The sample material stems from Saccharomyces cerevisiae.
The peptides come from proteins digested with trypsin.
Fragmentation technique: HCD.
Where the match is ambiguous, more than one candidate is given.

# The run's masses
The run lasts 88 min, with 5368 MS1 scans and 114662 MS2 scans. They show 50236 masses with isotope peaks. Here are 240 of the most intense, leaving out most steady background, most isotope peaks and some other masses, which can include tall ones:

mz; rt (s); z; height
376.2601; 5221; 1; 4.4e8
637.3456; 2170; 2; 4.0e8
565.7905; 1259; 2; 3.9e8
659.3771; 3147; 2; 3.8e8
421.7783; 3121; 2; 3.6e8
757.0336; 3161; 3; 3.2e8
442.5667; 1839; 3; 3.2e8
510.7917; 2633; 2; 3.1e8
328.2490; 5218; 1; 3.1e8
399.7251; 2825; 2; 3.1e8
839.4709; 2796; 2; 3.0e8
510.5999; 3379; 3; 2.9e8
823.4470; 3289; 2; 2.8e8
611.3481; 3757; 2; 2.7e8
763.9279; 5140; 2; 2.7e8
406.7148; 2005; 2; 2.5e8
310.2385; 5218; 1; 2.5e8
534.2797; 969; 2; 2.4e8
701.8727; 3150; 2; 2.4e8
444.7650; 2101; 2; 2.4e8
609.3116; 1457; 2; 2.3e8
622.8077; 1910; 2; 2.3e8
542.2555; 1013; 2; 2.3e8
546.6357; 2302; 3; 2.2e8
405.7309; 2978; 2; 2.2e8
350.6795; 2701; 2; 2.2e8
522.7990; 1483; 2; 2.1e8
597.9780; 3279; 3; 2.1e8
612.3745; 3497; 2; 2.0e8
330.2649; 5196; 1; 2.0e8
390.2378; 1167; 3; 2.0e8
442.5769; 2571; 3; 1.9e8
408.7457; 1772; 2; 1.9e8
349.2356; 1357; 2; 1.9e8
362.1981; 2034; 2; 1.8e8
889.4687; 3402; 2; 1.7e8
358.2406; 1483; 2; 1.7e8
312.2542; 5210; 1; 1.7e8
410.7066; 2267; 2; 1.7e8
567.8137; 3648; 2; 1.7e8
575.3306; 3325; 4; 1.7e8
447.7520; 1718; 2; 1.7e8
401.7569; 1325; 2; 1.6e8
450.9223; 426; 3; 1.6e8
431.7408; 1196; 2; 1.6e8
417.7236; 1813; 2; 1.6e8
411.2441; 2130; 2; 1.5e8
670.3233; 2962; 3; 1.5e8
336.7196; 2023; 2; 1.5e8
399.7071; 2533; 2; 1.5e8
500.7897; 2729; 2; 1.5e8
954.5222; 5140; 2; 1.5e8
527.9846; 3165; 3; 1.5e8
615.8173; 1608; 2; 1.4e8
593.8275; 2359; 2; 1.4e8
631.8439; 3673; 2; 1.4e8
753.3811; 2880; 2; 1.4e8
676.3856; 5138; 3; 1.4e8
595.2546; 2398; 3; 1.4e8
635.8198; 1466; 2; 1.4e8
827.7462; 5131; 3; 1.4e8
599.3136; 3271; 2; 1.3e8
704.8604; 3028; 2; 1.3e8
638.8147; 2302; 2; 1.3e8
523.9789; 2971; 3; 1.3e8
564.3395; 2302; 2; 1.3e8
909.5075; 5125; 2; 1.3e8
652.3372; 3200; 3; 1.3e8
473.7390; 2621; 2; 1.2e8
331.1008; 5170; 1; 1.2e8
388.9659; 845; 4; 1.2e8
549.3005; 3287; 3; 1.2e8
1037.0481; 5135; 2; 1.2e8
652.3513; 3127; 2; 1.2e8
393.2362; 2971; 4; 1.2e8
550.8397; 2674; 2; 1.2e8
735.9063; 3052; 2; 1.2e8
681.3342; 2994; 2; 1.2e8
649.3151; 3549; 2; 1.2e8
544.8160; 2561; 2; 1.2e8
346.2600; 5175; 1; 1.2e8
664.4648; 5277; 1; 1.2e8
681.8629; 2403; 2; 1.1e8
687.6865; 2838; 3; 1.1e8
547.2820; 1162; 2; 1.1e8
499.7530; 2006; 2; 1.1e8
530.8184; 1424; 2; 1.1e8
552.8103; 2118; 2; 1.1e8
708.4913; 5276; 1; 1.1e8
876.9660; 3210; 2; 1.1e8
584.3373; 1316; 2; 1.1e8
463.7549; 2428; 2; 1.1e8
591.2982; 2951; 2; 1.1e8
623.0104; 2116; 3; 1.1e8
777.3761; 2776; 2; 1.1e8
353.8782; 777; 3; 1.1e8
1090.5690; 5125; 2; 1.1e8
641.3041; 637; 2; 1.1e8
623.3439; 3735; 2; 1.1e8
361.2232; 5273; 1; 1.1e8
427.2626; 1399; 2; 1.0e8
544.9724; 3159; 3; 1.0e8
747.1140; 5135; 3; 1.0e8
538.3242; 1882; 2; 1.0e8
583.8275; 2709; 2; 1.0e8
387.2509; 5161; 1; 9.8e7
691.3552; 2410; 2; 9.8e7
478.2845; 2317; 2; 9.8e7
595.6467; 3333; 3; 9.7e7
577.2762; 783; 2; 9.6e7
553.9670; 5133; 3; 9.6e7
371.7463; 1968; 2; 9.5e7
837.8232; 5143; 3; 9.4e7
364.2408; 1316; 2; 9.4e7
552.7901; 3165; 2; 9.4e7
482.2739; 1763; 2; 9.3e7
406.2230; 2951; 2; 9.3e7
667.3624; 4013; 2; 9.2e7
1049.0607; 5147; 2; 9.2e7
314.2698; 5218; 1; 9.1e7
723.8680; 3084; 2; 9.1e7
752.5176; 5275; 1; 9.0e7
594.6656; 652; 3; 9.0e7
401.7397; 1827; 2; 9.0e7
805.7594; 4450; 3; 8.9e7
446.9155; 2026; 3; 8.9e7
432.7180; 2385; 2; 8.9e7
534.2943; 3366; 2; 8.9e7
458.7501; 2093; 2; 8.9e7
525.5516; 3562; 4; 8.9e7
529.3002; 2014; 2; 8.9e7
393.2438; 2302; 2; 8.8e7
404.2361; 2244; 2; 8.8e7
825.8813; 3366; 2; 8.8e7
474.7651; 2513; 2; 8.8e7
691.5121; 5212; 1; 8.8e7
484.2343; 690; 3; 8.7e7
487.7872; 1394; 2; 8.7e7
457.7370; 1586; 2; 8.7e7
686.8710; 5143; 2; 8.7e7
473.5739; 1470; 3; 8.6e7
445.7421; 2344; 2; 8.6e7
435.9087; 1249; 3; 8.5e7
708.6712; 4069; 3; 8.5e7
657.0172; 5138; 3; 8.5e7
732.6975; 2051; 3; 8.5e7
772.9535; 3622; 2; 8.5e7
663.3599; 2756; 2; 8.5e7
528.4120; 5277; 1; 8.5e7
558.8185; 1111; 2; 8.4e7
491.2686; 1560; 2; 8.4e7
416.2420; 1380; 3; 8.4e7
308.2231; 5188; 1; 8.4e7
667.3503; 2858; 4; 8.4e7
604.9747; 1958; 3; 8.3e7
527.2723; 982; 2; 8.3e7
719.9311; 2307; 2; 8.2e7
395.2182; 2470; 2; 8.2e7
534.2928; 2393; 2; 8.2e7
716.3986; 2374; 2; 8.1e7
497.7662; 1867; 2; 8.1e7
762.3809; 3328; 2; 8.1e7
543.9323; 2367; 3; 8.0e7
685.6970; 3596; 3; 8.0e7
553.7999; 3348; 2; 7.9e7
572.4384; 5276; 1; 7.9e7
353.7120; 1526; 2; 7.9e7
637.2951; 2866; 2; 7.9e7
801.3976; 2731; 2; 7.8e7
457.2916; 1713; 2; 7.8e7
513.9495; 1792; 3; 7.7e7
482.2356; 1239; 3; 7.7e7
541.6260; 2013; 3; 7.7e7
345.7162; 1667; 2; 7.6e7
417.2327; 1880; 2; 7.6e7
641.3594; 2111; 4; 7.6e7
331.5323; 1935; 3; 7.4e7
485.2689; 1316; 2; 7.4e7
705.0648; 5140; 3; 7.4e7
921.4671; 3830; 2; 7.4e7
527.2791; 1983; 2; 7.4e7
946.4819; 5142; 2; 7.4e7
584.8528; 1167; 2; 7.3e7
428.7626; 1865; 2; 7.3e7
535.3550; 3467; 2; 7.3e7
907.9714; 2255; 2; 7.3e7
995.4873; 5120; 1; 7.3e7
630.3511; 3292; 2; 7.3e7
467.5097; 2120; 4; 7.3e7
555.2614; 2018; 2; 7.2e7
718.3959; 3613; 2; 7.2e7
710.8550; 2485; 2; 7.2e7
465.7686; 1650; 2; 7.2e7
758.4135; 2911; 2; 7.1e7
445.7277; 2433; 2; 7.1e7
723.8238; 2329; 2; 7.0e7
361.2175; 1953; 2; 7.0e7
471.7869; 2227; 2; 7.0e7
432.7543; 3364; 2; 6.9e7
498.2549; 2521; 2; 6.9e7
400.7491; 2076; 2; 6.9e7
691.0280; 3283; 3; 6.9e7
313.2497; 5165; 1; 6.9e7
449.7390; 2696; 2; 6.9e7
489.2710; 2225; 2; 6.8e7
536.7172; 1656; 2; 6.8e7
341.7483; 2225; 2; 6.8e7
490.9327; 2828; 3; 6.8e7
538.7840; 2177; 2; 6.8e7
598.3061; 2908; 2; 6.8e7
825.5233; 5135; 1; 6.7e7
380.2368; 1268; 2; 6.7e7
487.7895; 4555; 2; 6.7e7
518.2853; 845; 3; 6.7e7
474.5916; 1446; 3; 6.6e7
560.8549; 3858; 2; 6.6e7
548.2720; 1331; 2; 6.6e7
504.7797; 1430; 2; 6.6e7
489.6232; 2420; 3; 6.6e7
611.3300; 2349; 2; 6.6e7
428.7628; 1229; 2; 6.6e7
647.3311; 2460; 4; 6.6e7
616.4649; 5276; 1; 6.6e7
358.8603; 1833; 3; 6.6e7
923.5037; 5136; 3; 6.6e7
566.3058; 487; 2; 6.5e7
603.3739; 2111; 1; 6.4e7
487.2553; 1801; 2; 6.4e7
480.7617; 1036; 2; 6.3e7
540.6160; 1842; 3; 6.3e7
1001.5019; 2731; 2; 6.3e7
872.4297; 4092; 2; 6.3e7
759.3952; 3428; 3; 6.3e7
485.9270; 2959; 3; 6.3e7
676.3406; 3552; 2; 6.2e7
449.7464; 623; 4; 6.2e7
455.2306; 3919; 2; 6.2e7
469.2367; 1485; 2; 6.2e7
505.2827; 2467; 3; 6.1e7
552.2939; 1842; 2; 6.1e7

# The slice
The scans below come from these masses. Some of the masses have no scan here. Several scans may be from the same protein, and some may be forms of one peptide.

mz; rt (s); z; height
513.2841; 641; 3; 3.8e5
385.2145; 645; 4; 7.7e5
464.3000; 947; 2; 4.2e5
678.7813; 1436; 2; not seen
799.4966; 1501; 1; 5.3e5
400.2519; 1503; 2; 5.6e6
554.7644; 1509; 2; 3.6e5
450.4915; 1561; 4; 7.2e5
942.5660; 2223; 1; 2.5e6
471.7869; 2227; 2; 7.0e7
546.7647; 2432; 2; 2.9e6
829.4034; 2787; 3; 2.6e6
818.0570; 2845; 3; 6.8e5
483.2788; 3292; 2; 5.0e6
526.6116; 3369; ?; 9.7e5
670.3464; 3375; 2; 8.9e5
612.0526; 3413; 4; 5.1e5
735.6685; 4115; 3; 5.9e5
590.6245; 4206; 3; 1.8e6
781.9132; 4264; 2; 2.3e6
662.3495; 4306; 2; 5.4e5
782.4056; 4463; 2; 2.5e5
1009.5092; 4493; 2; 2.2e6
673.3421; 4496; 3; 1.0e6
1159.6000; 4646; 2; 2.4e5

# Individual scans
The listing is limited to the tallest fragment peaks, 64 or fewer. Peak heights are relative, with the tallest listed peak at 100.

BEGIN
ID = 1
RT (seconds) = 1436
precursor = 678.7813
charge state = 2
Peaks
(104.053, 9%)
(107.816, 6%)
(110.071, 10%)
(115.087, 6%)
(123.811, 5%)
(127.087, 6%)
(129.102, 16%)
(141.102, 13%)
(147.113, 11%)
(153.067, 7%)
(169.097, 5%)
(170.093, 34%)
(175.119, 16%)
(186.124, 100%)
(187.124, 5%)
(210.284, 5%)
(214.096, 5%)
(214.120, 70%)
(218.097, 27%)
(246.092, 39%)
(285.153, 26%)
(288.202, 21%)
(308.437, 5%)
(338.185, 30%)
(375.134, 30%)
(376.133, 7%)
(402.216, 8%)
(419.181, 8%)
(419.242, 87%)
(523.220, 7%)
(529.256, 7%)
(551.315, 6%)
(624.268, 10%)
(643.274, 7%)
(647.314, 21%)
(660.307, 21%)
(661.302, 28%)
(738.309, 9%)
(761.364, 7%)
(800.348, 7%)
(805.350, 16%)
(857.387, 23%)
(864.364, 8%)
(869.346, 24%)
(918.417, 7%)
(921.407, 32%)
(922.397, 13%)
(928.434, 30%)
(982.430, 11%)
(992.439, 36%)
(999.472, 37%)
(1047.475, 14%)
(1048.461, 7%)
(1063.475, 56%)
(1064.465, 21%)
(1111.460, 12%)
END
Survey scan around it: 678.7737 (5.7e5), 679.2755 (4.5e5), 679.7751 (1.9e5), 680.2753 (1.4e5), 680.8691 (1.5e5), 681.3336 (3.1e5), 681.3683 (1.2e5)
Peak assignments: b2 (246.092), b3 (375.134), a2 (218.097), y7 (869.346), y7-CH4SO (805.350), y1-H2O (129.102), y9-CH4SO (1047.475), y9 (1111.460), y1 (147.113), y8 (982.430), y5 (624.268), y6 (738.309), M immonium (104.053), y4 (523.220)
ID: NMEIMNTM(+15.99)NDK
P(correct): 90%
From: Small ribosomal subunit protein uS3m (VAR1, P02381)

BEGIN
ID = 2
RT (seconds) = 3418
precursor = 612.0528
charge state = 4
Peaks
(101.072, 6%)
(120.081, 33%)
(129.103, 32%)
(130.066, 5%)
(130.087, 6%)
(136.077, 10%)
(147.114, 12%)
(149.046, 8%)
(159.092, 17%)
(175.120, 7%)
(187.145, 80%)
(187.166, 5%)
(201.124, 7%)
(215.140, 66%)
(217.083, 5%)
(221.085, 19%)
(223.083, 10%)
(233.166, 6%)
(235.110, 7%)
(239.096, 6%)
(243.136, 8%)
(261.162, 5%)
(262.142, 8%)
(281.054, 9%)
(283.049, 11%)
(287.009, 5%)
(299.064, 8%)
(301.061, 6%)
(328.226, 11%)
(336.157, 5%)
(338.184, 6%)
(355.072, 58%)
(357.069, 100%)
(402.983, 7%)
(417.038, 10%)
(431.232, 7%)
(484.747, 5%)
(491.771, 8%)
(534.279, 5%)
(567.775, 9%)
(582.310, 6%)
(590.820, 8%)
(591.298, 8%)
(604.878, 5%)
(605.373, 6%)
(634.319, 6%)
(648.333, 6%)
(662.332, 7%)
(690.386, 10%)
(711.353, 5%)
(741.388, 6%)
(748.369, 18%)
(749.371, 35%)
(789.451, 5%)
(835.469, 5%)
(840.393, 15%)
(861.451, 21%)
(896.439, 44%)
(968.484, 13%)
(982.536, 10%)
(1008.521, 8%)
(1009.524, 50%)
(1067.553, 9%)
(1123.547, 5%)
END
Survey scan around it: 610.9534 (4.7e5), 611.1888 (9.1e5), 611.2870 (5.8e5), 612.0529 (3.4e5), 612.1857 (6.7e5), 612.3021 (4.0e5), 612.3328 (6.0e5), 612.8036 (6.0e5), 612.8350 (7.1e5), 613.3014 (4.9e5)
Peak assignments: F immonium (120.081), W immonium (159.092), y6 (840.393), y7 (968.484), Y immonium (136.077), y8 (1067.553), y1 (175.120), y10++ (648.333), y11++ (741.388), y2 (338.184), y4 (582.310), y5 (711.353), y7++ (484.747), y8++ (534.279)
ID: IKDSFNGSDWEVVKEEMIYR
P(correct): 90%
From: Small ribosomal subunit protein mS42 (RSM26, P47141)
Likely co-fragmented peptide: TLLFSATLDDK/2 at m/z 612.33, with y1 (147.114), b2 (215.140), y2 (262.142), b3 (328.226), y5 (591.298), y6 (662.332), y7 (749.371), y8 (896.439), y9 (1009.524)

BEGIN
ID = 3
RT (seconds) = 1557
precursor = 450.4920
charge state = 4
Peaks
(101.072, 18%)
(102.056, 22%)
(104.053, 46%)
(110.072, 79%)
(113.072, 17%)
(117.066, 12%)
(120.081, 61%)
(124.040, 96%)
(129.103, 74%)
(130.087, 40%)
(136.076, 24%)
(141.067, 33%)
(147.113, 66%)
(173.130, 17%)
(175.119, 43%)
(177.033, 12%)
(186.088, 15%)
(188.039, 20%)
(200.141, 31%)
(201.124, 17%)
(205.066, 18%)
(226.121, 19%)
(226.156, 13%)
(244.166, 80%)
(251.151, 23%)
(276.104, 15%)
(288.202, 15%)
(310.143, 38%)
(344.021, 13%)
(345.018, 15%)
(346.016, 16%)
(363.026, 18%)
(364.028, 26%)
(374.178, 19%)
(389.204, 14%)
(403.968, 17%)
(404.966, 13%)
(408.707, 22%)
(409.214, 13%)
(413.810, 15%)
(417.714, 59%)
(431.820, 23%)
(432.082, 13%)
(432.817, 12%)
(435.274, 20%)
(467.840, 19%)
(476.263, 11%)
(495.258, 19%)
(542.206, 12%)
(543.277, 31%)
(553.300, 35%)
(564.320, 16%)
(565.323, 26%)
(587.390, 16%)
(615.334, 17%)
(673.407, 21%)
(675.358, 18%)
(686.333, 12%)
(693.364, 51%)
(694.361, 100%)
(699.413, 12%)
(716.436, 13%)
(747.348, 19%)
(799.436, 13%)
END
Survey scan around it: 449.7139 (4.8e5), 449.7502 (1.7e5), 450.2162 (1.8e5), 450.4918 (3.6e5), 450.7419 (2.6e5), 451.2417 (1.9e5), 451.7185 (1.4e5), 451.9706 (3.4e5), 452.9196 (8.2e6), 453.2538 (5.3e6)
Peak assignments: H immonium (110.072), y1-H2O (129.103), y1 (147.113), F immonium (120.081), y1-NH3 (130.087), y9++ (543.277), a2 (200.141), y6 (747.348), y4 (495.258), y6++ (374.178), Q immonium (101.072), b5 (615.334), int. PQLH (476.263)
ID: NLHHLVPQLHDSNFK
P(correct): 90%
From: Transaminated amino acid decarboxylase (ARO10, Q06408)

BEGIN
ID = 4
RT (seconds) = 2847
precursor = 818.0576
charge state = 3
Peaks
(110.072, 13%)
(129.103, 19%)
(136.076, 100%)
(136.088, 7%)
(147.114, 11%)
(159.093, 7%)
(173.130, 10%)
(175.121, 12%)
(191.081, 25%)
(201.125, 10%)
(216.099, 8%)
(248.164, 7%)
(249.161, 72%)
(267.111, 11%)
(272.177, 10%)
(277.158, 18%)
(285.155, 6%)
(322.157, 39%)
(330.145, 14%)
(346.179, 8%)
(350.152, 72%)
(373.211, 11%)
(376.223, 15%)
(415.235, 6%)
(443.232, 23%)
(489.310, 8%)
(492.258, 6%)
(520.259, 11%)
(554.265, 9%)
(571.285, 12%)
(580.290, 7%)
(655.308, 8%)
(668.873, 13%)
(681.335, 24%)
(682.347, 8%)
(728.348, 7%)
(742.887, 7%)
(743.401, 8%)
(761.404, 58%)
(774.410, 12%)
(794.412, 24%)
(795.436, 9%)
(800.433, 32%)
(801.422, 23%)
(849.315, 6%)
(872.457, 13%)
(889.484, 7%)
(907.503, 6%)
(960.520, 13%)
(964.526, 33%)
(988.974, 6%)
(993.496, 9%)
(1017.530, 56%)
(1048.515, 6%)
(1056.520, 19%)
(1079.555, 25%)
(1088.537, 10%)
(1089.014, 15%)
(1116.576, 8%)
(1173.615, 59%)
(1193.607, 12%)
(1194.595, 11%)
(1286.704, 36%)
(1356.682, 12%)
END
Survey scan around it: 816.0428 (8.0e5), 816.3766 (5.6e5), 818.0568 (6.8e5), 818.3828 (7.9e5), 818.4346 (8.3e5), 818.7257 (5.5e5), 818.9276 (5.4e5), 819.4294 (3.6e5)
Peak assignments: Y immonium (136.076), a2 (249.161), y8 (964.526), y9 (1079.555), y5 (681.335), y6 (794.412), b2 (277.158), y1 (175.121), y10 (1193.607), y11 (1356.682), b3-H2O (346.179), y4 (580.290), y12++ (742.887), y7-H2O (889.484), y7 (907.503)
ID: YISLNDM(+15.99)DKYNN(+0.98)GILTNYQR
P(correct): 98%
From: Small ribosomal subunit protein uS3m (VAR1, P02381)

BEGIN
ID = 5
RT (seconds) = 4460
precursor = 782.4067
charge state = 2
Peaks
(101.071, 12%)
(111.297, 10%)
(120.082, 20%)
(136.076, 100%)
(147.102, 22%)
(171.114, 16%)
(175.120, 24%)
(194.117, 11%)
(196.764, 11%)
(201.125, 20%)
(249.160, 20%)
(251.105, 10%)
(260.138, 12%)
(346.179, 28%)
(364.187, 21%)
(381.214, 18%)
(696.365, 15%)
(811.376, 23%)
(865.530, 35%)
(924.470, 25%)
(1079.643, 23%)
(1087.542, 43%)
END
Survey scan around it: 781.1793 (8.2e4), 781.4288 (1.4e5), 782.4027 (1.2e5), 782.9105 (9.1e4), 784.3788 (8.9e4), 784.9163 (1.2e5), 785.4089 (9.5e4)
Peak assignments: Y immonium (136.076), y9 (1087.542), b3-H2O (346.179), y8 (924.470), y7 (811.376), b3 (364.187), b2 (201.125), F immonium (120.082), y3 (381.214), y6 (696.365), int. SY (251.105)
ID: LSYIYLN(+0.98)SDIFSK
P(correct): 98%
From: Small ribosomal subunit protein uS3m (VAR1, P02381)

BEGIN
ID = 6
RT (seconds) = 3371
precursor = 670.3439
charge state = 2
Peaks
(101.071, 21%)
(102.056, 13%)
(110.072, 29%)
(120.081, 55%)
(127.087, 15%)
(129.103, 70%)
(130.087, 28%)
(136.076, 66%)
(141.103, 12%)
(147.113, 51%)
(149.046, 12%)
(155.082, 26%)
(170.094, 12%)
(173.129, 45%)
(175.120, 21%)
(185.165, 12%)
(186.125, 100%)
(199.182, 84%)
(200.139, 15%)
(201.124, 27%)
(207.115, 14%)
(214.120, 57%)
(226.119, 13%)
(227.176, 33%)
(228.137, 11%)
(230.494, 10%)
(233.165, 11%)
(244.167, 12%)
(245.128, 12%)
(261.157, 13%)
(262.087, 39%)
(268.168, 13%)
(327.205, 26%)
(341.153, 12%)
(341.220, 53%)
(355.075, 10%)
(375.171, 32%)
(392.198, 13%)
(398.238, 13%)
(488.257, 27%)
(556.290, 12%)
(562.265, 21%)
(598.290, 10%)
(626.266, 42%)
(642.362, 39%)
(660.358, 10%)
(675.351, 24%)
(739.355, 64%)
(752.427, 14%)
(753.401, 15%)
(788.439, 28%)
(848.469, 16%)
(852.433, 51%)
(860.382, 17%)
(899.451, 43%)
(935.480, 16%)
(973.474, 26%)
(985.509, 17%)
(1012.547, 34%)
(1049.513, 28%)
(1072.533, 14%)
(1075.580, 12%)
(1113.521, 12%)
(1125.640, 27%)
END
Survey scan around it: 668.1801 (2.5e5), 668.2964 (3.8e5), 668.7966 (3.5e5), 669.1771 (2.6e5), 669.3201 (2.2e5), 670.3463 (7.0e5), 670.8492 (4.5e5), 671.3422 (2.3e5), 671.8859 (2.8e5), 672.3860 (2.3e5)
Peak assignments: a2 (199.182), y1-H2O (129.103), y6 (739.355), b3 (341.220), y1 (147.113), y7 (852.433), y5 (626.266), b2 (227.176), y3-NH3 (375.171), y7-CH4SO (788.439), y1-NH3 (130.087), y9-CH4SO (1049.513), b4 (488.257), y6-CH4SO (675.351), y5-CH4SO (562.265), y8-CH4SO (935.480), y3 (392.198), y2 (261.157), y9 (1113.521)
ID: LLNM(+15.99)ILSM(+15.99)MNK
P(correct): 98%
From: Small ribosomal subunit protein uS3m (VAR1, P02381)

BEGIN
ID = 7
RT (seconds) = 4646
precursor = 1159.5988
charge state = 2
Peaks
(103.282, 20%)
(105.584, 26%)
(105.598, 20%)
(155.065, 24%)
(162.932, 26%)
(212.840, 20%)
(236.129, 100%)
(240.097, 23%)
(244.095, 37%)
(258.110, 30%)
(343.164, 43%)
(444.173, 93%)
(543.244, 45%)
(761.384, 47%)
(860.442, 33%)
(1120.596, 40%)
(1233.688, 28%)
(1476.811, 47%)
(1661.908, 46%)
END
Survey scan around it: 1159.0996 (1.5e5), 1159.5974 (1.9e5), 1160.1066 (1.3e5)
Peak assignments: b4 (444.173), y12 (1476.811), y6 (761.384), b5 (543.244), int. NEV (343.164), y9 (1120.596), int. EN (244.095), y7 (860.442), y10 (1233.688)
ID: AENEVLGQGWLFLVENNEKK at M+1
P(correct): 90%
From: Small ribosomal subunit protein mS42 (RSM26, P47141)

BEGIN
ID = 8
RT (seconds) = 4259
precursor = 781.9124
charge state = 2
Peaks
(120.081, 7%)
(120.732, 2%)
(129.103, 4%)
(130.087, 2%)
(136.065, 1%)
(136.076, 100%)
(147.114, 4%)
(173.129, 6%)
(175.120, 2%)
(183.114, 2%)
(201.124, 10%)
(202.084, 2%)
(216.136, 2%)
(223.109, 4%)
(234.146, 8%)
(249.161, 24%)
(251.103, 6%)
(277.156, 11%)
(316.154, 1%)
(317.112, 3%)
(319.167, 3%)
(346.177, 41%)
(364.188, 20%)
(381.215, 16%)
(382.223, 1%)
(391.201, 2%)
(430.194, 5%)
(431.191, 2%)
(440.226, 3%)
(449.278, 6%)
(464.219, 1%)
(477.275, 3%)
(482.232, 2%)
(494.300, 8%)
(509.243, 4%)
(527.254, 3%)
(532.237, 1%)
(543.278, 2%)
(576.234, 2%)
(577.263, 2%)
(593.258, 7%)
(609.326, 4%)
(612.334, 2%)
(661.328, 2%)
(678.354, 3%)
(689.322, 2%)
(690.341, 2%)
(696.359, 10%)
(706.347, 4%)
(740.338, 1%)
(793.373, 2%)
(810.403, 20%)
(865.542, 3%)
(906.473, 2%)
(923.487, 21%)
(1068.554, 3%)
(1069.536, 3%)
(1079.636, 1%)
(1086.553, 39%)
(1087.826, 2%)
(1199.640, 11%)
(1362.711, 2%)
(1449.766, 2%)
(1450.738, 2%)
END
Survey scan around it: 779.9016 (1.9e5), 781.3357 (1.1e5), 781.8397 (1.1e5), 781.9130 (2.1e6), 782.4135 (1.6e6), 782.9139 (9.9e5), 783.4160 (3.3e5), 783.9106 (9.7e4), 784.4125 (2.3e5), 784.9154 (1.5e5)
Relative to scan 5, this peptide measures about 0.99 Da lighter. The peaks in common include that scan's b2, b3, y3 and y6. Moved by the same mass: that scan's y7 to 810.403, y8 to 923.487, y9 to 1086.553.
Peak assignments: Y immonium (136.076), b3-H2O (346.177), y9 (1086.553), int. YI-CO (249.161), y8 (923.487), y7 (810.403), b3 (364.188), y3 (381.215), int. YI (277.156), y10 (1199.640), b2 (201.124), y6 (696.359), y4 (494.300), y2 (234.146), F immonium (120.081), a4 (449.278), int. SY (251.103), a2 (173.129), int. LNSD (430.194), y1-H2O (129.103), y1 (147.114), y5 (609.326), int. SY-CO (223.109), int. SYIY (527.254), int. NSD (317.112), y6-H2O (678.354), b4 (477.275), b9 (1069.536), int. NS (202.084), b2-H2O (183.114), y11 (1362.711), y7-NH3 (793.373), int. YLN (391.201), y2-H2O (216.136), y1-NH3 (130.087), int. SDI (316.154)
ID: LSYIYLNSDIFSK
P(correct): 99%
From: Small ribosomal subunit protein uS3m (VAR1, P02381)

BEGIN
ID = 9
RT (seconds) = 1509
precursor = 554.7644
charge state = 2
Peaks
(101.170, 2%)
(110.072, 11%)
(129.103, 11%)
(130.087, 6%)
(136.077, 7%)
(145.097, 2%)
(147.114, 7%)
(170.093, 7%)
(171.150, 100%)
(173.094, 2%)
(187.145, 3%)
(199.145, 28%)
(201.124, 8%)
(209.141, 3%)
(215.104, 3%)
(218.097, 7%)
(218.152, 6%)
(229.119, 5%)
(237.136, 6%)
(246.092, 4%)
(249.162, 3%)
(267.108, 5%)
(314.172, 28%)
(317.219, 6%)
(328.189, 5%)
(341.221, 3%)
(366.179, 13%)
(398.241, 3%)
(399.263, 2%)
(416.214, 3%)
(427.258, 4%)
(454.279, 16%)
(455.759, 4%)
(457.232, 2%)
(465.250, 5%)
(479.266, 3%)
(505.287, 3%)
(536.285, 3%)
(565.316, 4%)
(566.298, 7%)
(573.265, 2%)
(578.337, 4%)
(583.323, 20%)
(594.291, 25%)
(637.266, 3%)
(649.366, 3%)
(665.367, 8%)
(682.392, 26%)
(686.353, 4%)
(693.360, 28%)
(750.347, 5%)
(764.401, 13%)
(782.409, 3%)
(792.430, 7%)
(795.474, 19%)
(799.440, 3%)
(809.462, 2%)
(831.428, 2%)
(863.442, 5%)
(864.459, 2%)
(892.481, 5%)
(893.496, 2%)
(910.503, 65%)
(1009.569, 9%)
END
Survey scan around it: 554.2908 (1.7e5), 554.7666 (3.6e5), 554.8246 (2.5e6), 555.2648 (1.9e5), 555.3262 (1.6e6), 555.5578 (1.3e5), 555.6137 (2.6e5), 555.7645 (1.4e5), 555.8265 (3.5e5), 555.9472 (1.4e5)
Peak assignments: y1-H2O (129.103), y1 (147.114), a2 (218.097), y1-NH3 (130.087), y7 (863.442), y6 (750.347), y6-CH4SO (686.353), b2 (246.092), y5 (637.266), y7-CH4SO (799.440), y5-CH4SO (573.265)
ID: NMLLDM(+15.99)NNK
P(correct): 90%
From: Small ribosomal subunit protein uS3m (VAR1, P02381)

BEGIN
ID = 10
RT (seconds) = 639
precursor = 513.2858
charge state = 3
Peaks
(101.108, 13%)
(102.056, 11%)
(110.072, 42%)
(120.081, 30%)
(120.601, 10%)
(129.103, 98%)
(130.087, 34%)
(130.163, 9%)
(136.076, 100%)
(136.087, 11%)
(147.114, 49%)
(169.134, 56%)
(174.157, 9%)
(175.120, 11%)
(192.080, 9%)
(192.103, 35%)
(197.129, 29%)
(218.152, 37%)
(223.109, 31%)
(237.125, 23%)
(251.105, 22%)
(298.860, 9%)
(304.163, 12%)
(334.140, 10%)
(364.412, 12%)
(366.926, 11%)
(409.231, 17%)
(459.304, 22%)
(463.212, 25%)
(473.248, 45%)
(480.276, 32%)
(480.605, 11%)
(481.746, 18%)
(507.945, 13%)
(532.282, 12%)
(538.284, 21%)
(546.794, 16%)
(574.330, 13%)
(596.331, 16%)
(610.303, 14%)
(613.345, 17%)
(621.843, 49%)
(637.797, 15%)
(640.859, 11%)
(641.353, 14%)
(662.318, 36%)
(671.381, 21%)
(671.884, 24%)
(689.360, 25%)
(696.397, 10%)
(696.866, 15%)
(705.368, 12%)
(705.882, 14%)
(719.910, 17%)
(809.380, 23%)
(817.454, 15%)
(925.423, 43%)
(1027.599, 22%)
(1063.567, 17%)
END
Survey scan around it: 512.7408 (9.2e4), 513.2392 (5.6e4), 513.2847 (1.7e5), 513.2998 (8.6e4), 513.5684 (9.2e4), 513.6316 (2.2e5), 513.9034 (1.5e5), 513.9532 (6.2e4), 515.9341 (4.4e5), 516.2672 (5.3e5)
Peak assignments: y1-H2O (129.103), y1 (147.114), H immonium (110.072), y2 (218.152), y1-NH3 (130.087), b9-NH3++ (538.284), b8-NH3++ (481.746), b9++ (546.794), b10++ (596.331), y12-NH3++ (696.866), a1 (101.108), y12++ (705.368), y11++ (640.859), E immonium (102.056)
ID: KEAHDRIELVEAK
P(correct): 99%
From: Uncharacterized hydrolase YOR131C (YOR131C, Q12486)

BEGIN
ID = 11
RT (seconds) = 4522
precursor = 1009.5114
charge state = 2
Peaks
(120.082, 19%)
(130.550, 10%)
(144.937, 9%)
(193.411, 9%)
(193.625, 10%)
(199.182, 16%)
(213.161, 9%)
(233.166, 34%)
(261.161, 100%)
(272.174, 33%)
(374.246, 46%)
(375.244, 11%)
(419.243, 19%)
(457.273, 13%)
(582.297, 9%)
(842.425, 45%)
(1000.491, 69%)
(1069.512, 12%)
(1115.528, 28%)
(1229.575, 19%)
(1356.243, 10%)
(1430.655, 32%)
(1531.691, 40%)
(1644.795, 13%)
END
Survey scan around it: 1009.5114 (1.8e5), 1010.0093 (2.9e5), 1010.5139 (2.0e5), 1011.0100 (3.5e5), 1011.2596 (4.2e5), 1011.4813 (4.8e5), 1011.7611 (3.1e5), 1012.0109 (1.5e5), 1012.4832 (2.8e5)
Peak assignments: b2 (261.161), y8 (1000.491), b3 (374.246), y6 (842.425), y13 (1531.691), a2 (233.166), y2 (272.174), y12 (1430.655), y9 (1115.528), y10 (1229.575), F immonium (120.082), y3 (419.243), y14 (1644.795), y4 (582.297)
ID: LFILTSNNN(+0.98)GTPYYFPR
P(correct): 99%
From: Small ribosomal subunit protein mS42 (RSM26, P47141)

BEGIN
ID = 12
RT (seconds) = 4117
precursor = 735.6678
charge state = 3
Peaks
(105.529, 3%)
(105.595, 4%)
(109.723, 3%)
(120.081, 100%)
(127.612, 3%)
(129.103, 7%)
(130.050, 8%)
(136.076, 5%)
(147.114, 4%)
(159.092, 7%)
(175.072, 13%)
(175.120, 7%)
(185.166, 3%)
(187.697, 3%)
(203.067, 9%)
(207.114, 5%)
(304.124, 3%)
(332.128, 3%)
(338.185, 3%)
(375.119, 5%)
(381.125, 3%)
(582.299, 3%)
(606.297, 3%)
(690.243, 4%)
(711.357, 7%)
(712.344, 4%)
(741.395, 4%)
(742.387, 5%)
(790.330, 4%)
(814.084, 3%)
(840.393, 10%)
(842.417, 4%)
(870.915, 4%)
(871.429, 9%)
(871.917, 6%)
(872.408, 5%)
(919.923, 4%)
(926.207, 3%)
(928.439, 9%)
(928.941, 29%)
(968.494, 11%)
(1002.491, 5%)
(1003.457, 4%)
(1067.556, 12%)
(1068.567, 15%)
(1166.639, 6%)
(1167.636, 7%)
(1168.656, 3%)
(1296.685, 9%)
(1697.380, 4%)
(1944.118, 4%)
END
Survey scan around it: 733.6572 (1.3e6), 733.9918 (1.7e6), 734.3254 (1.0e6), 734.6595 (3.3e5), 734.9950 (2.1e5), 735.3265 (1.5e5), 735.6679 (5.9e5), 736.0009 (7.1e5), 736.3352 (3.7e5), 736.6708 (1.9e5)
Relative to scan 2, this peptide measures about 240.20 Da lighter. Shared peaks include that scan's y1, y2, y4, y5, y6, y7, y8 and y11++.
Peak assignments: F immonium (120.081), y8 iso1 (1068.567), a2 (175.072), y8 (1067.556), y7 (968.494), y6 (840.393), b2 (203.067), y15++ (928.439), y9 iso1 (1167.636), W immonium (159.092), y5 (711.357), y1 (175.120), y9 (1166.639), int. N(+0.98)GSD (375.119), Y immonium (136.076), y15-NH3++ (919.923), y13++ (842.417), y14++ (870.915), y11++ (741.395), b3-H2O (332.128), y2 (338.185), y4 (582.299)
ID: DSFN(+0.98)GSDWEVVKEEMIYR
P(correct): 90%
From: Small ribosomal subunit protein mS42 (RSM26, P47141)

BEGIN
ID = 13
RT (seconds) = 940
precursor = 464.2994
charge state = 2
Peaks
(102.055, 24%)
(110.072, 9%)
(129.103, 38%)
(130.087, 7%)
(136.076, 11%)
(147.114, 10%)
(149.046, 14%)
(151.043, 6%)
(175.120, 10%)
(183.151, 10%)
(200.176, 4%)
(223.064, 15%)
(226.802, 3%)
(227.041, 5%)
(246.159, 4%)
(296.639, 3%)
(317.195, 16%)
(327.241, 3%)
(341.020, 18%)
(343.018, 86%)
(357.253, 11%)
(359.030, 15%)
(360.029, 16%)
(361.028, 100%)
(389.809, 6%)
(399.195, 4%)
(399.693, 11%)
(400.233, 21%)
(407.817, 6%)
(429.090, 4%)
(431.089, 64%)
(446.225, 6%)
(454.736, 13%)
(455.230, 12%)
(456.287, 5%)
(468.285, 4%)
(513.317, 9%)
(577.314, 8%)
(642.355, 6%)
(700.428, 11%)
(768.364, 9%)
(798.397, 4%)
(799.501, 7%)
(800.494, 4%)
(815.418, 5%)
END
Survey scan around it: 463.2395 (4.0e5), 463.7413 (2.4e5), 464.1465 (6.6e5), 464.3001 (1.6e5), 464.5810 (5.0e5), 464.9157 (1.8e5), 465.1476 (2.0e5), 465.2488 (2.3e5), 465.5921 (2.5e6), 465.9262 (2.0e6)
Peak assignments: y1-H2O (129.103), E immonium (102.055), y3 (357.253), y6 (700.428), y1 (147.114), y1-NH3 (130.087), y7 (799.501), a2 (200.176), y4-H2O (468.285)
ID: KVTIEPIK
P(correct): 90%
From: Small ribosomal subunit protein uS3m (VAR1, P02381)

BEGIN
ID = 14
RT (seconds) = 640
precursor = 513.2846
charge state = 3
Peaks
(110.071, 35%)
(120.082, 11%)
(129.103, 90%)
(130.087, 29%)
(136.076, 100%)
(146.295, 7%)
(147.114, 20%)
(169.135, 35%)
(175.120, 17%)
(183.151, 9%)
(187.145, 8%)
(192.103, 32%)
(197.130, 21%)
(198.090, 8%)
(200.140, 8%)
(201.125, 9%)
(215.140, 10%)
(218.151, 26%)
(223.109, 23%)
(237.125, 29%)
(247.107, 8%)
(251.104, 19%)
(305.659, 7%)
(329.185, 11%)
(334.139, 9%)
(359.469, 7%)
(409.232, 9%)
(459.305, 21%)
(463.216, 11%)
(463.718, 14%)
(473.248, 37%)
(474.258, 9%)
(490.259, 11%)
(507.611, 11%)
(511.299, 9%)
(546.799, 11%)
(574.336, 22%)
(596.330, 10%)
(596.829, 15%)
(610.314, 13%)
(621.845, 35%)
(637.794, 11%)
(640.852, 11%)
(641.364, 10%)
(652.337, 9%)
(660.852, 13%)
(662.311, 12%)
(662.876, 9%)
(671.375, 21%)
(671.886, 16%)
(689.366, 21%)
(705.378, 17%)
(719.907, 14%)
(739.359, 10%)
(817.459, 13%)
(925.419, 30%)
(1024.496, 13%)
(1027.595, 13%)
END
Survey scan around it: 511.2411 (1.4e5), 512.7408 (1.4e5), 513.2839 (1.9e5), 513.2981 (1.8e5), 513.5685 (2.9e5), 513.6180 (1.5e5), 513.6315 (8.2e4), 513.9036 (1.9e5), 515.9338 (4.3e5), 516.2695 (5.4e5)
Same precursor as scan 10 and at about the same time. Shared peaks include that scan's b9++, b10++, y1, y2, y11++ and y12++.
Peak assignments: y1-H2O (129.103), H immonium (110.071), y1-NH3 (130.087), y2 (218.151), y1 (147.114), y12++ (705.378), y10-NH3++ (596.829), b11++ (660.852), b3 (329.185), y11++ (640.852), b9++ (546.799), b8++ (490.259), precursor-NH3+++ (507.611), b10++ (596.330), y2-NH3 (201.125), b11-NH3++ (652.337), y2-H2O (200.140)
ID: KEAHDRIELVEAK
P(correct): 99%
From: Uncharacterized hydrolase YOR131C (YOR131C, Q12486)

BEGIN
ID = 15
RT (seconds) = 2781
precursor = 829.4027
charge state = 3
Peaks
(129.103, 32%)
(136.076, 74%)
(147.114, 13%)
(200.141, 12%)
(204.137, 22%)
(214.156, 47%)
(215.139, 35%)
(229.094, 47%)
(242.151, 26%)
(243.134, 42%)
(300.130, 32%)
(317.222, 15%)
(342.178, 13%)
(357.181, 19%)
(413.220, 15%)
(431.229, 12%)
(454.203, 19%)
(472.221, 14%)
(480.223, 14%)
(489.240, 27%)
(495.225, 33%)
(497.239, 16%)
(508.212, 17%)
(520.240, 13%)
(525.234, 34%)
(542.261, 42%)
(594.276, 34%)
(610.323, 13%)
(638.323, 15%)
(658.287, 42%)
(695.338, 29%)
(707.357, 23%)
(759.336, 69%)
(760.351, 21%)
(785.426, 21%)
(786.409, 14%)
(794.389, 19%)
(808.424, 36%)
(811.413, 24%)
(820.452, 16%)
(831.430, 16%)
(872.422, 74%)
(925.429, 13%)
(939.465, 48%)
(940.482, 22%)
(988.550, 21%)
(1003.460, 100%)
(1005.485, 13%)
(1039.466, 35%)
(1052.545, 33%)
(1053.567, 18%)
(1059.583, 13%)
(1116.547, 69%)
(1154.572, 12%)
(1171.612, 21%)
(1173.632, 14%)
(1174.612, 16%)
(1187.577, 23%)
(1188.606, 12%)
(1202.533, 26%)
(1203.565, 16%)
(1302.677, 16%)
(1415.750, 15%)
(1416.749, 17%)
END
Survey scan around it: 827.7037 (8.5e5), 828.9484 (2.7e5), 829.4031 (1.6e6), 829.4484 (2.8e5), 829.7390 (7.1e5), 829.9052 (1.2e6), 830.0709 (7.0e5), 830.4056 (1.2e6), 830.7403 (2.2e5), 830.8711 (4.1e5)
Peak assignments: Y immonium (136.076), b9 (1039.466), b5 (594.276), y1-H2O (129.103), y4 (489.240), b10 (1202.533), b6 (707.357), y10 (1171.612), b7 (794.389), b8-H2O++ (454.203), b4 (480.223), y4-NH3 (472.221), b9++ (520.240), b8 (925.429), y1 (147.114), y10-NH3 (1154.572), a2 (200.141)
ID: LNDHNISMNYINNINNINNNK
P(correct): 90%
From: Small ribosomal subunit protein uS3m (VAR1, P02381)
Likely co-fragmented peptide: LENNALMLTYGGM(+15.99)SK/2 at m/z 829.40, with b2 (243.134), b3 (357.181), y5 (495.225), b5 (542.261), y8 (872.422), y10 (1116.547)

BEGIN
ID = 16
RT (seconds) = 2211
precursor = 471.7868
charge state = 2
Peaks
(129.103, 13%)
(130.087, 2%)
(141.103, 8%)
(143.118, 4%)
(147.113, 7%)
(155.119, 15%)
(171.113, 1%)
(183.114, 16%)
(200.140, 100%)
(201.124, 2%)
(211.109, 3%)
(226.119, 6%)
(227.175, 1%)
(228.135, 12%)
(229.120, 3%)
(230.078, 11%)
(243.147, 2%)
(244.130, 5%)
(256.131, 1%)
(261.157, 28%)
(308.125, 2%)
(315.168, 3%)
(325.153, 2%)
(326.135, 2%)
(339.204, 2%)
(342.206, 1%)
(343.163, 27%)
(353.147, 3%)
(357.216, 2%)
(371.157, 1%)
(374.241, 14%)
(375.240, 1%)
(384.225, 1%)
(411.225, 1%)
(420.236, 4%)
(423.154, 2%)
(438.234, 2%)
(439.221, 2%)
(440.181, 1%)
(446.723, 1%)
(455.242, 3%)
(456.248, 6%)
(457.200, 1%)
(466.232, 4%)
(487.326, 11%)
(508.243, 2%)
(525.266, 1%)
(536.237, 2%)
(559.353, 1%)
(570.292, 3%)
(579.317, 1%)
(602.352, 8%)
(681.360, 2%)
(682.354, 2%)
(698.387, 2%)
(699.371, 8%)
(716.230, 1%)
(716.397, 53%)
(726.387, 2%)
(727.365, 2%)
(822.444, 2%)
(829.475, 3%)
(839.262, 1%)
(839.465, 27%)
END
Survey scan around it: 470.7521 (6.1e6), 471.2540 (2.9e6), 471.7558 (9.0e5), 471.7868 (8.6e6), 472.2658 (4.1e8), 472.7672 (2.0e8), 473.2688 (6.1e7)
Peak assignments: y2 (261.157), b3 (343.163), y3 (374.241), y1-H2O (129.103), y4 (487.326), y1 (147.113), b4 (456.248), y2-NH3 (244.130), a3 (315.168), b2-H2O (211.109), b2 (229.120), y1-NH3 (130.087), b4-H2O (438.234), y3-NH3 (357.216), b4-NH3 (439.221), b3-H2O (325.153), a2 (201.124), y2-H2O (243.147), b3-NH3 (326.135)
ID: DLNLILNK
P(correct): 99%
From: Nucleoporin NUP82 (NUP82, P40368)

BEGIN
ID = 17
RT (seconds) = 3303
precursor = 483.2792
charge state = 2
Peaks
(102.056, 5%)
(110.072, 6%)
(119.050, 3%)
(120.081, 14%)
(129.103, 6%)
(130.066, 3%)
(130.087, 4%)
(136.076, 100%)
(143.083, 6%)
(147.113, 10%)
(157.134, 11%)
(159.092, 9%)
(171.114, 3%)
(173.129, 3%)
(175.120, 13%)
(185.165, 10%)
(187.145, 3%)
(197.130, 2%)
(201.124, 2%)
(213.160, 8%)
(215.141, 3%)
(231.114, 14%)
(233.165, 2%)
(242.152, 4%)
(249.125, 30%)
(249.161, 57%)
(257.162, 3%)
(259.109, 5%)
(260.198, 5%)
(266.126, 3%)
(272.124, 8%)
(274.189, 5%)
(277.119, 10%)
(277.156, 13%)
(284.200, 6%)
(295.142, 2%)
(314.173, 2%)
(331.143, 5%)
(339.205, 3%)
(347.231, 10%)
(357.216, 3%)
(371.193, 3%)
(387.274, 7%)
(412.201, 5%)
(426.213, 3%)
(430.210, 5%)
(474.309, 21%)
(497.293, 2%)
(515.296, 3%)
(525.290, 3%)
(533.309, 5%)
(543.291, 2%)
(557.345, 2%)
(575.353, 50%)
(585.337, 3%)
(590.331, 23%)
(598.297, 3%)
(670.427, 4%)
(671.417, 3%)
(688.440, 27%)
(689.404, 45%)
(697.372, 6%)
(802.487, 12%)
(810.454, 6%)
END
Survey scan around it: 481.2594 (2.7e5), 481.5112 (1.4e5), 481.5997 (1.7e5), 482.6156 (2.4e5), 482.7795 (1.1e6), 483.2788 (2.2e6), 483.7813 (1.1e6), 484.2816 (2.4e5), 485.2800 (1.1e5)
Peak assignments: Y immonium (136.076), a2 (249.161), y6 (689.404), y5 (590.331), b2 (277.156), y7 (802.487), y3 (347.231), int. LV-CO (185.165), y1 (147.113), W immonium (159.092), int. LV (213.160), y1-H2O (129.103), y4 (533.309), int. VGWS (430.210), y2 (260.198), int. GWS (331.143), y1-NH3 (130.087), y4-H2O (515.296), int. SI-CO (173.129), int. SI (201.124)
ID: YLVGWSIK
P(correct): 99%
From: Small ribosomal subunit protein uS3m (VAR1, P02381)

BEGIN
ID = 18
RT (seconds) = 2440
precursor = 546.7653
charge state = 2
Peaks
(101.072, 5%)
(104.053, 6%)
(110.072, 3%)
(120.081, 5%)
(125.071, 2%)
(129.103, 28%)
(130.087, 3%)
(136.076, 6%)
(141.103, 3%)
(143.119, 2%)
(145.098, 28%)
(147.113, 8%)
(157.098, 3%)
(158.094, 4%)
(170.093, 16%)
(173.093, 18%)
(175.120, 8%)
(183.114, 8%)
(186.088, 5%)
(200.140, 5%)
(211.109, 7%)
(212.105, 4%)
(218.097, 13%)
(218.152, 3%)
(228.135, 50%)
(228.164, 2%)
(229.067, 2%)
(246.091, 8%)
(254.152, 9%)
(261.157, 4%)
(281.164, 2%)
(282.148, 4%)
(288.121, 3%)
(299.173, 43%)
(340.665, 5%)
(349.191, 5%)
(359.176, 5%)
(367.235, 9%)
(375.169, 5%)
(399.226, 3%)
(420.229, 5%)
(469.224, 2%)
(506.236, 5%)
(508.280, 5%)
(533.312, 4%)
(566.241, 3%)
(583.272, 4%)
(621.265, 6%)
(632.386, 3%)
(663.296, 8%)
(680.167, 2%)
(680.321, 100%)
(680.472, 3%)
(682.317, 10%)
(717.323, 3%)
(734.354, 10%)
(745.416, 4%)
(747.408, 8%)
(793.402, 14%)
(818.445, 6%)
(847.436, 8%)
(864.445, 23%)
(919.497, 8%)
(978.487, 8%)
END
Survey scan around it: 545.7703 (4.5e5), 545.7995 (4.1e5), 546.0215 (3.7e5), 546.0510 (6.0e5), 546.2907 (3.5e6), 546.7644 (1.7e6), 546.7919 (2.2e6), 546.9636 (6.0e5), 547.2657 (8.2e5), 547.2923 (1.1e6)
Relative to scan 9, the neutral mass is about 16.00 Da lighter. Recurring here: scan 9's b2 and y1. Moved by the same mass: scan 9's y5 to 621.265, y6 to 734.354, y7 to 847.436.
Peak assignments: y1-H2O (129.103), a2 (218.097), y6 (734.354), y8 (978.487), y7 (847.436), b2 (246.091), y1 (147.113), y5 (621.265), M immonium (104.053), y4 (506.236), b3 (359.176), y2 (261.157), y1-NH3 (130.087), y6-NH3 (717.323), b2-NH3 (229.067)
ID: NMLLDMNNK
P(correct): 90%
From: Small ribosomal subunit protein uS3m (VAR1, P02381)
Likely co-fragmented peptide: LNALPNYMR/2 at m/z 546.29, with y1 (175.120), b2 (228.135), b3 (299.173), y3 (469.224), y4 (583.272), y5 (680.321), y6 (793.402), y7 (864.445)

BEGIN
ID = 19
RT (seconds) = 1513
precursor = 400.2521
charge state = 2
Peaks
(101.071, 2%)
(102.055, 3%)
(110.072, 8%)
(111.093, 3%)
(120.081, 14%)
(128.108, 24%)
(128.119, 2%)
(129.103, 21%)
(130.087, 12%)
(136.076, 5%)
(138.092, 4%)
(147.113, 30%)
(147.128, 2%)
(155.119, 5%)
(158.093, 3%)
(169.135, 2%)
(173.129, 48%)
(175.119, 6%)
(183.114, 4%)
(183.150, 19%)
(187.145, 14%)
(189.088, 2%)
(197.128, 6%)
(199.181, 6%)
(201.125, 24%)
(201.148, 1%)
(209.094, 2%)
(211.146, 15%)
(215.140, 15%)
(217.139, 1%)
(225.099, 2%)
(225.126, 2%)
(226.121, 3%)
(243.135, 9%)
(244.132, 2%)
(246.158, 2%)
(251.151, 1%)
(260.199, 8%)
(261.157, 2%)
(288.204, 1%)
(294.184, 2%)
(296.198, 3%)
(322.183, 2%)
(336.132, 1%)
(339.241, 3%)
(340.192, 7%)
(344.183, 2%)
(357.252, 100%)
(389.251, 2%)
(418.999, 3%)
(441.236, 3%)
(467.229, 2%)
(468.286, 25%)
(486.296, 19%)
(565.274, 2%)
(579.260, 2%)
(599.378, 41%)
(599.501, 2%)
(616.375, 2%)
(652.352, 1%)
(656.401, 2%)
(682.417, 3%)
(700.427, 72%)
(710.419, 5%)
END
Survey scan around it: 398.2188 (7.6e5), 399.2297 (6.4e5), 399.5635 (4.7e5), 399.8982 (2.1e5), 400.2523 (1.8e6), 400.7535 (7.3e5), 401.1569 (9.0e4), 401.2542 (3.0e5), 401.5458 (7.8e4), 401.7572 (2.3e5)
Against scan 13, the neutral mass is about 128.09 Da lighter. The peaks in common include scan 13's y1, y3 and y6.
Peak assignments: y3 (357.252), y6 (700.427), a2 (173.129), y5 (599.378), y1 (147.113), y4-H2O (468.286), b2 (201.125), y1-H2O (129.103), int. PI-CO (183.150), y4 (486.296), int. TI (215.140), int. PI (211.146), int. TI-CO (187.145), y1-NH3 (130.087), int. IE (243.135), y2 (260.199), int. TI-H2O (197.128), b2-H2O (183.114), y6-H2O (682.417), y3-H2O (339.241), b3-H2O (296.198), int. TIEP (441.236), E immonium (102.055), int. TIE (344.183), int. IE-H2O (225.126)
ID: VTIEPIK
P(correct): 99%
From: Small ribosomal subunit protein uS3m (VAR1, P02381)

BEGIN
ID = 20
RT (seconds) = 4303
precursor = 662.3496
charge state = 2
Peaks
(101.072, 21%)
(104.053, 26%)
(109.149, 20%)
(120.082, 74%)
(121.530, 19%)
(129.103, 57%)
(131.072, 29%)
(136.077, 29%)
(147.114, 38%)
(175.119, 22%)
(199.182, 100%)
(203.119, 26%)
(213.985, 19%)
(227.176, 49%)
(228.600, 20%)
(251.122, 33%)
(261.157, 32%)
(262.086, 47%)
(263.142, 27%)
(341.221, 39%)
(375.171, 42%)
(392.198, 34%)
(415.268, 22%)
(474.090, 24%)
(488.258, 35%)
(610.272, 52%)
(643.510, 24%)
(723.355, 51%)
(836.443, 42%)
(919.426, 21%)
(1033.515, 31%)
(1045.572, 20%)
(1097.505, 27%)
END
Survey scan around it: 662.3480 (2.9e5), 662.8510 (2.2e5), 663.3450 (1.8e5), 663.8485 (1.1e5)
Compared with scan 6, this peptide measures about 15.99 Da lighter. Recurring here: scan 6's b2, b3, b4, y1, y2 and y3. Moved by the same mass: scan 6's y5 to 610.272, y6 to 723.355, y7 to 836.443.
Peak assignments: a2 (199.182), y1-H2O (129.103), y5 (610.272), y6 (723.355), b2 (227.176), int. NM(+15.99) (262.086), y7 (836.443), y3-NH3 (375.171), b3 (341.221), y1 (147.114), b4 (488.258), y3 (392.198), y2 (261.157), y9 (1097.505), M immonium (104.053)
ID: LLNM(+15.99)ILSMMNK
P(correct): 99%
From: Small ribosomal subunit protein uS3m (VAR1, P02381)

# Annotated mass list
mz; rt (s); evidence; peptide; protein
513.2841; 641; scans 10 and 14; KEAHDRIELVEAK; YOR131C
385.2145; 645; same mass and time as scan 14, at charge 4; KEAHDRIELVEAK; YOR131C
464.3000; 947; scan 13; KVTIEPIK; VAR1
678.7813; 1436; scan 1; NMEIMNTM(+15.99)NDK; VAR1
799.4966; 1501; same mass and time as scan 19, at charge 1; VTIEPIK; VAR1
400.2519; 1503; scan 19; VTIEPIK; VAR1
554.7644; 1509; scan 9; NMLLDM(+15.99)NNK; VAR1
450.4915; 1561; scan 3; NLHHLVPQLHDSNFK; ARO10
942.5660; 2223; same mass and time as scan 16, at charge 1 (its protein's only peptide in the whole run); DLNLILNK; NUP82 (rests on one peptide)
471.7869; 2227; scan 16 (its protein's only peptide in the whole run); DLNLILNK; NUP82 (rests on one peptide)
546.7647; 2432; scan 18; NMLLDMNNK; VAR1
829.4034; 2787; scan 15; LNDHNISMNYINNINNINNNK; VAR1
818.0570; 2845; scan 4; YISLNDM(+15.99)DKYNN(+0.98)GILTNYQR; VAR1
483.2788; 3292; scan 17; YLVGWSIK; VAR1
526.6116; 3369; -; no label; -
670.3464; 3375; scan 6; LLNM(+15.99)ILSM(+15.99)MNK; VAR1
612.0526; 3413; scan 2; IKDSFNGSDWEVVKEEMIYR; RSM26
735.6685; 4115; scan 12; DSFN(+0.98)GSDWEVVKEEMIYR; RSM26
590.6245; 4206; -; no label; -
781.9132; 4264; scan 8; LSYIYLNSDIFSK; VAR1
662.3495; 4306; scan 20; LLNM(+15.99)ILSMMNK; VAR1
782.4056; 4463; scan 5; LSYIYLN(+0.98)SDIFSK; VAR1
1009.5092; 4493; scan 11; LFILTSNNN(+0.98)GTPYYFPR; RSM26
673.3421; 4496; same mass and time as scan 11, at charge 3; LFILTSNNN(+0.98)GTPYYFPR; RSM26
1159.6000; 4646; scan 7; AENEVLGQGWLFLVENNEKK at M+1; RSM26

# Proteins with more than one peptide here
- Scans 1, 4, 5, 6, 8, 9, 13, 15, 17, 18, 19 and 20: 9 peptides of Small ribosomal subunit protein uS3m (VAR1, P02381). These scans cover residues 5-15, 40-48, 103-113, 202-242, 251-271 and 323-330 of its 398 residues.
- Scans 2, 7, 11 and 12: 4 peptides of Small ribosomal subunit protein mS42 (RSM26, P47141). These scans cover residues 123-179 of its 266 residues.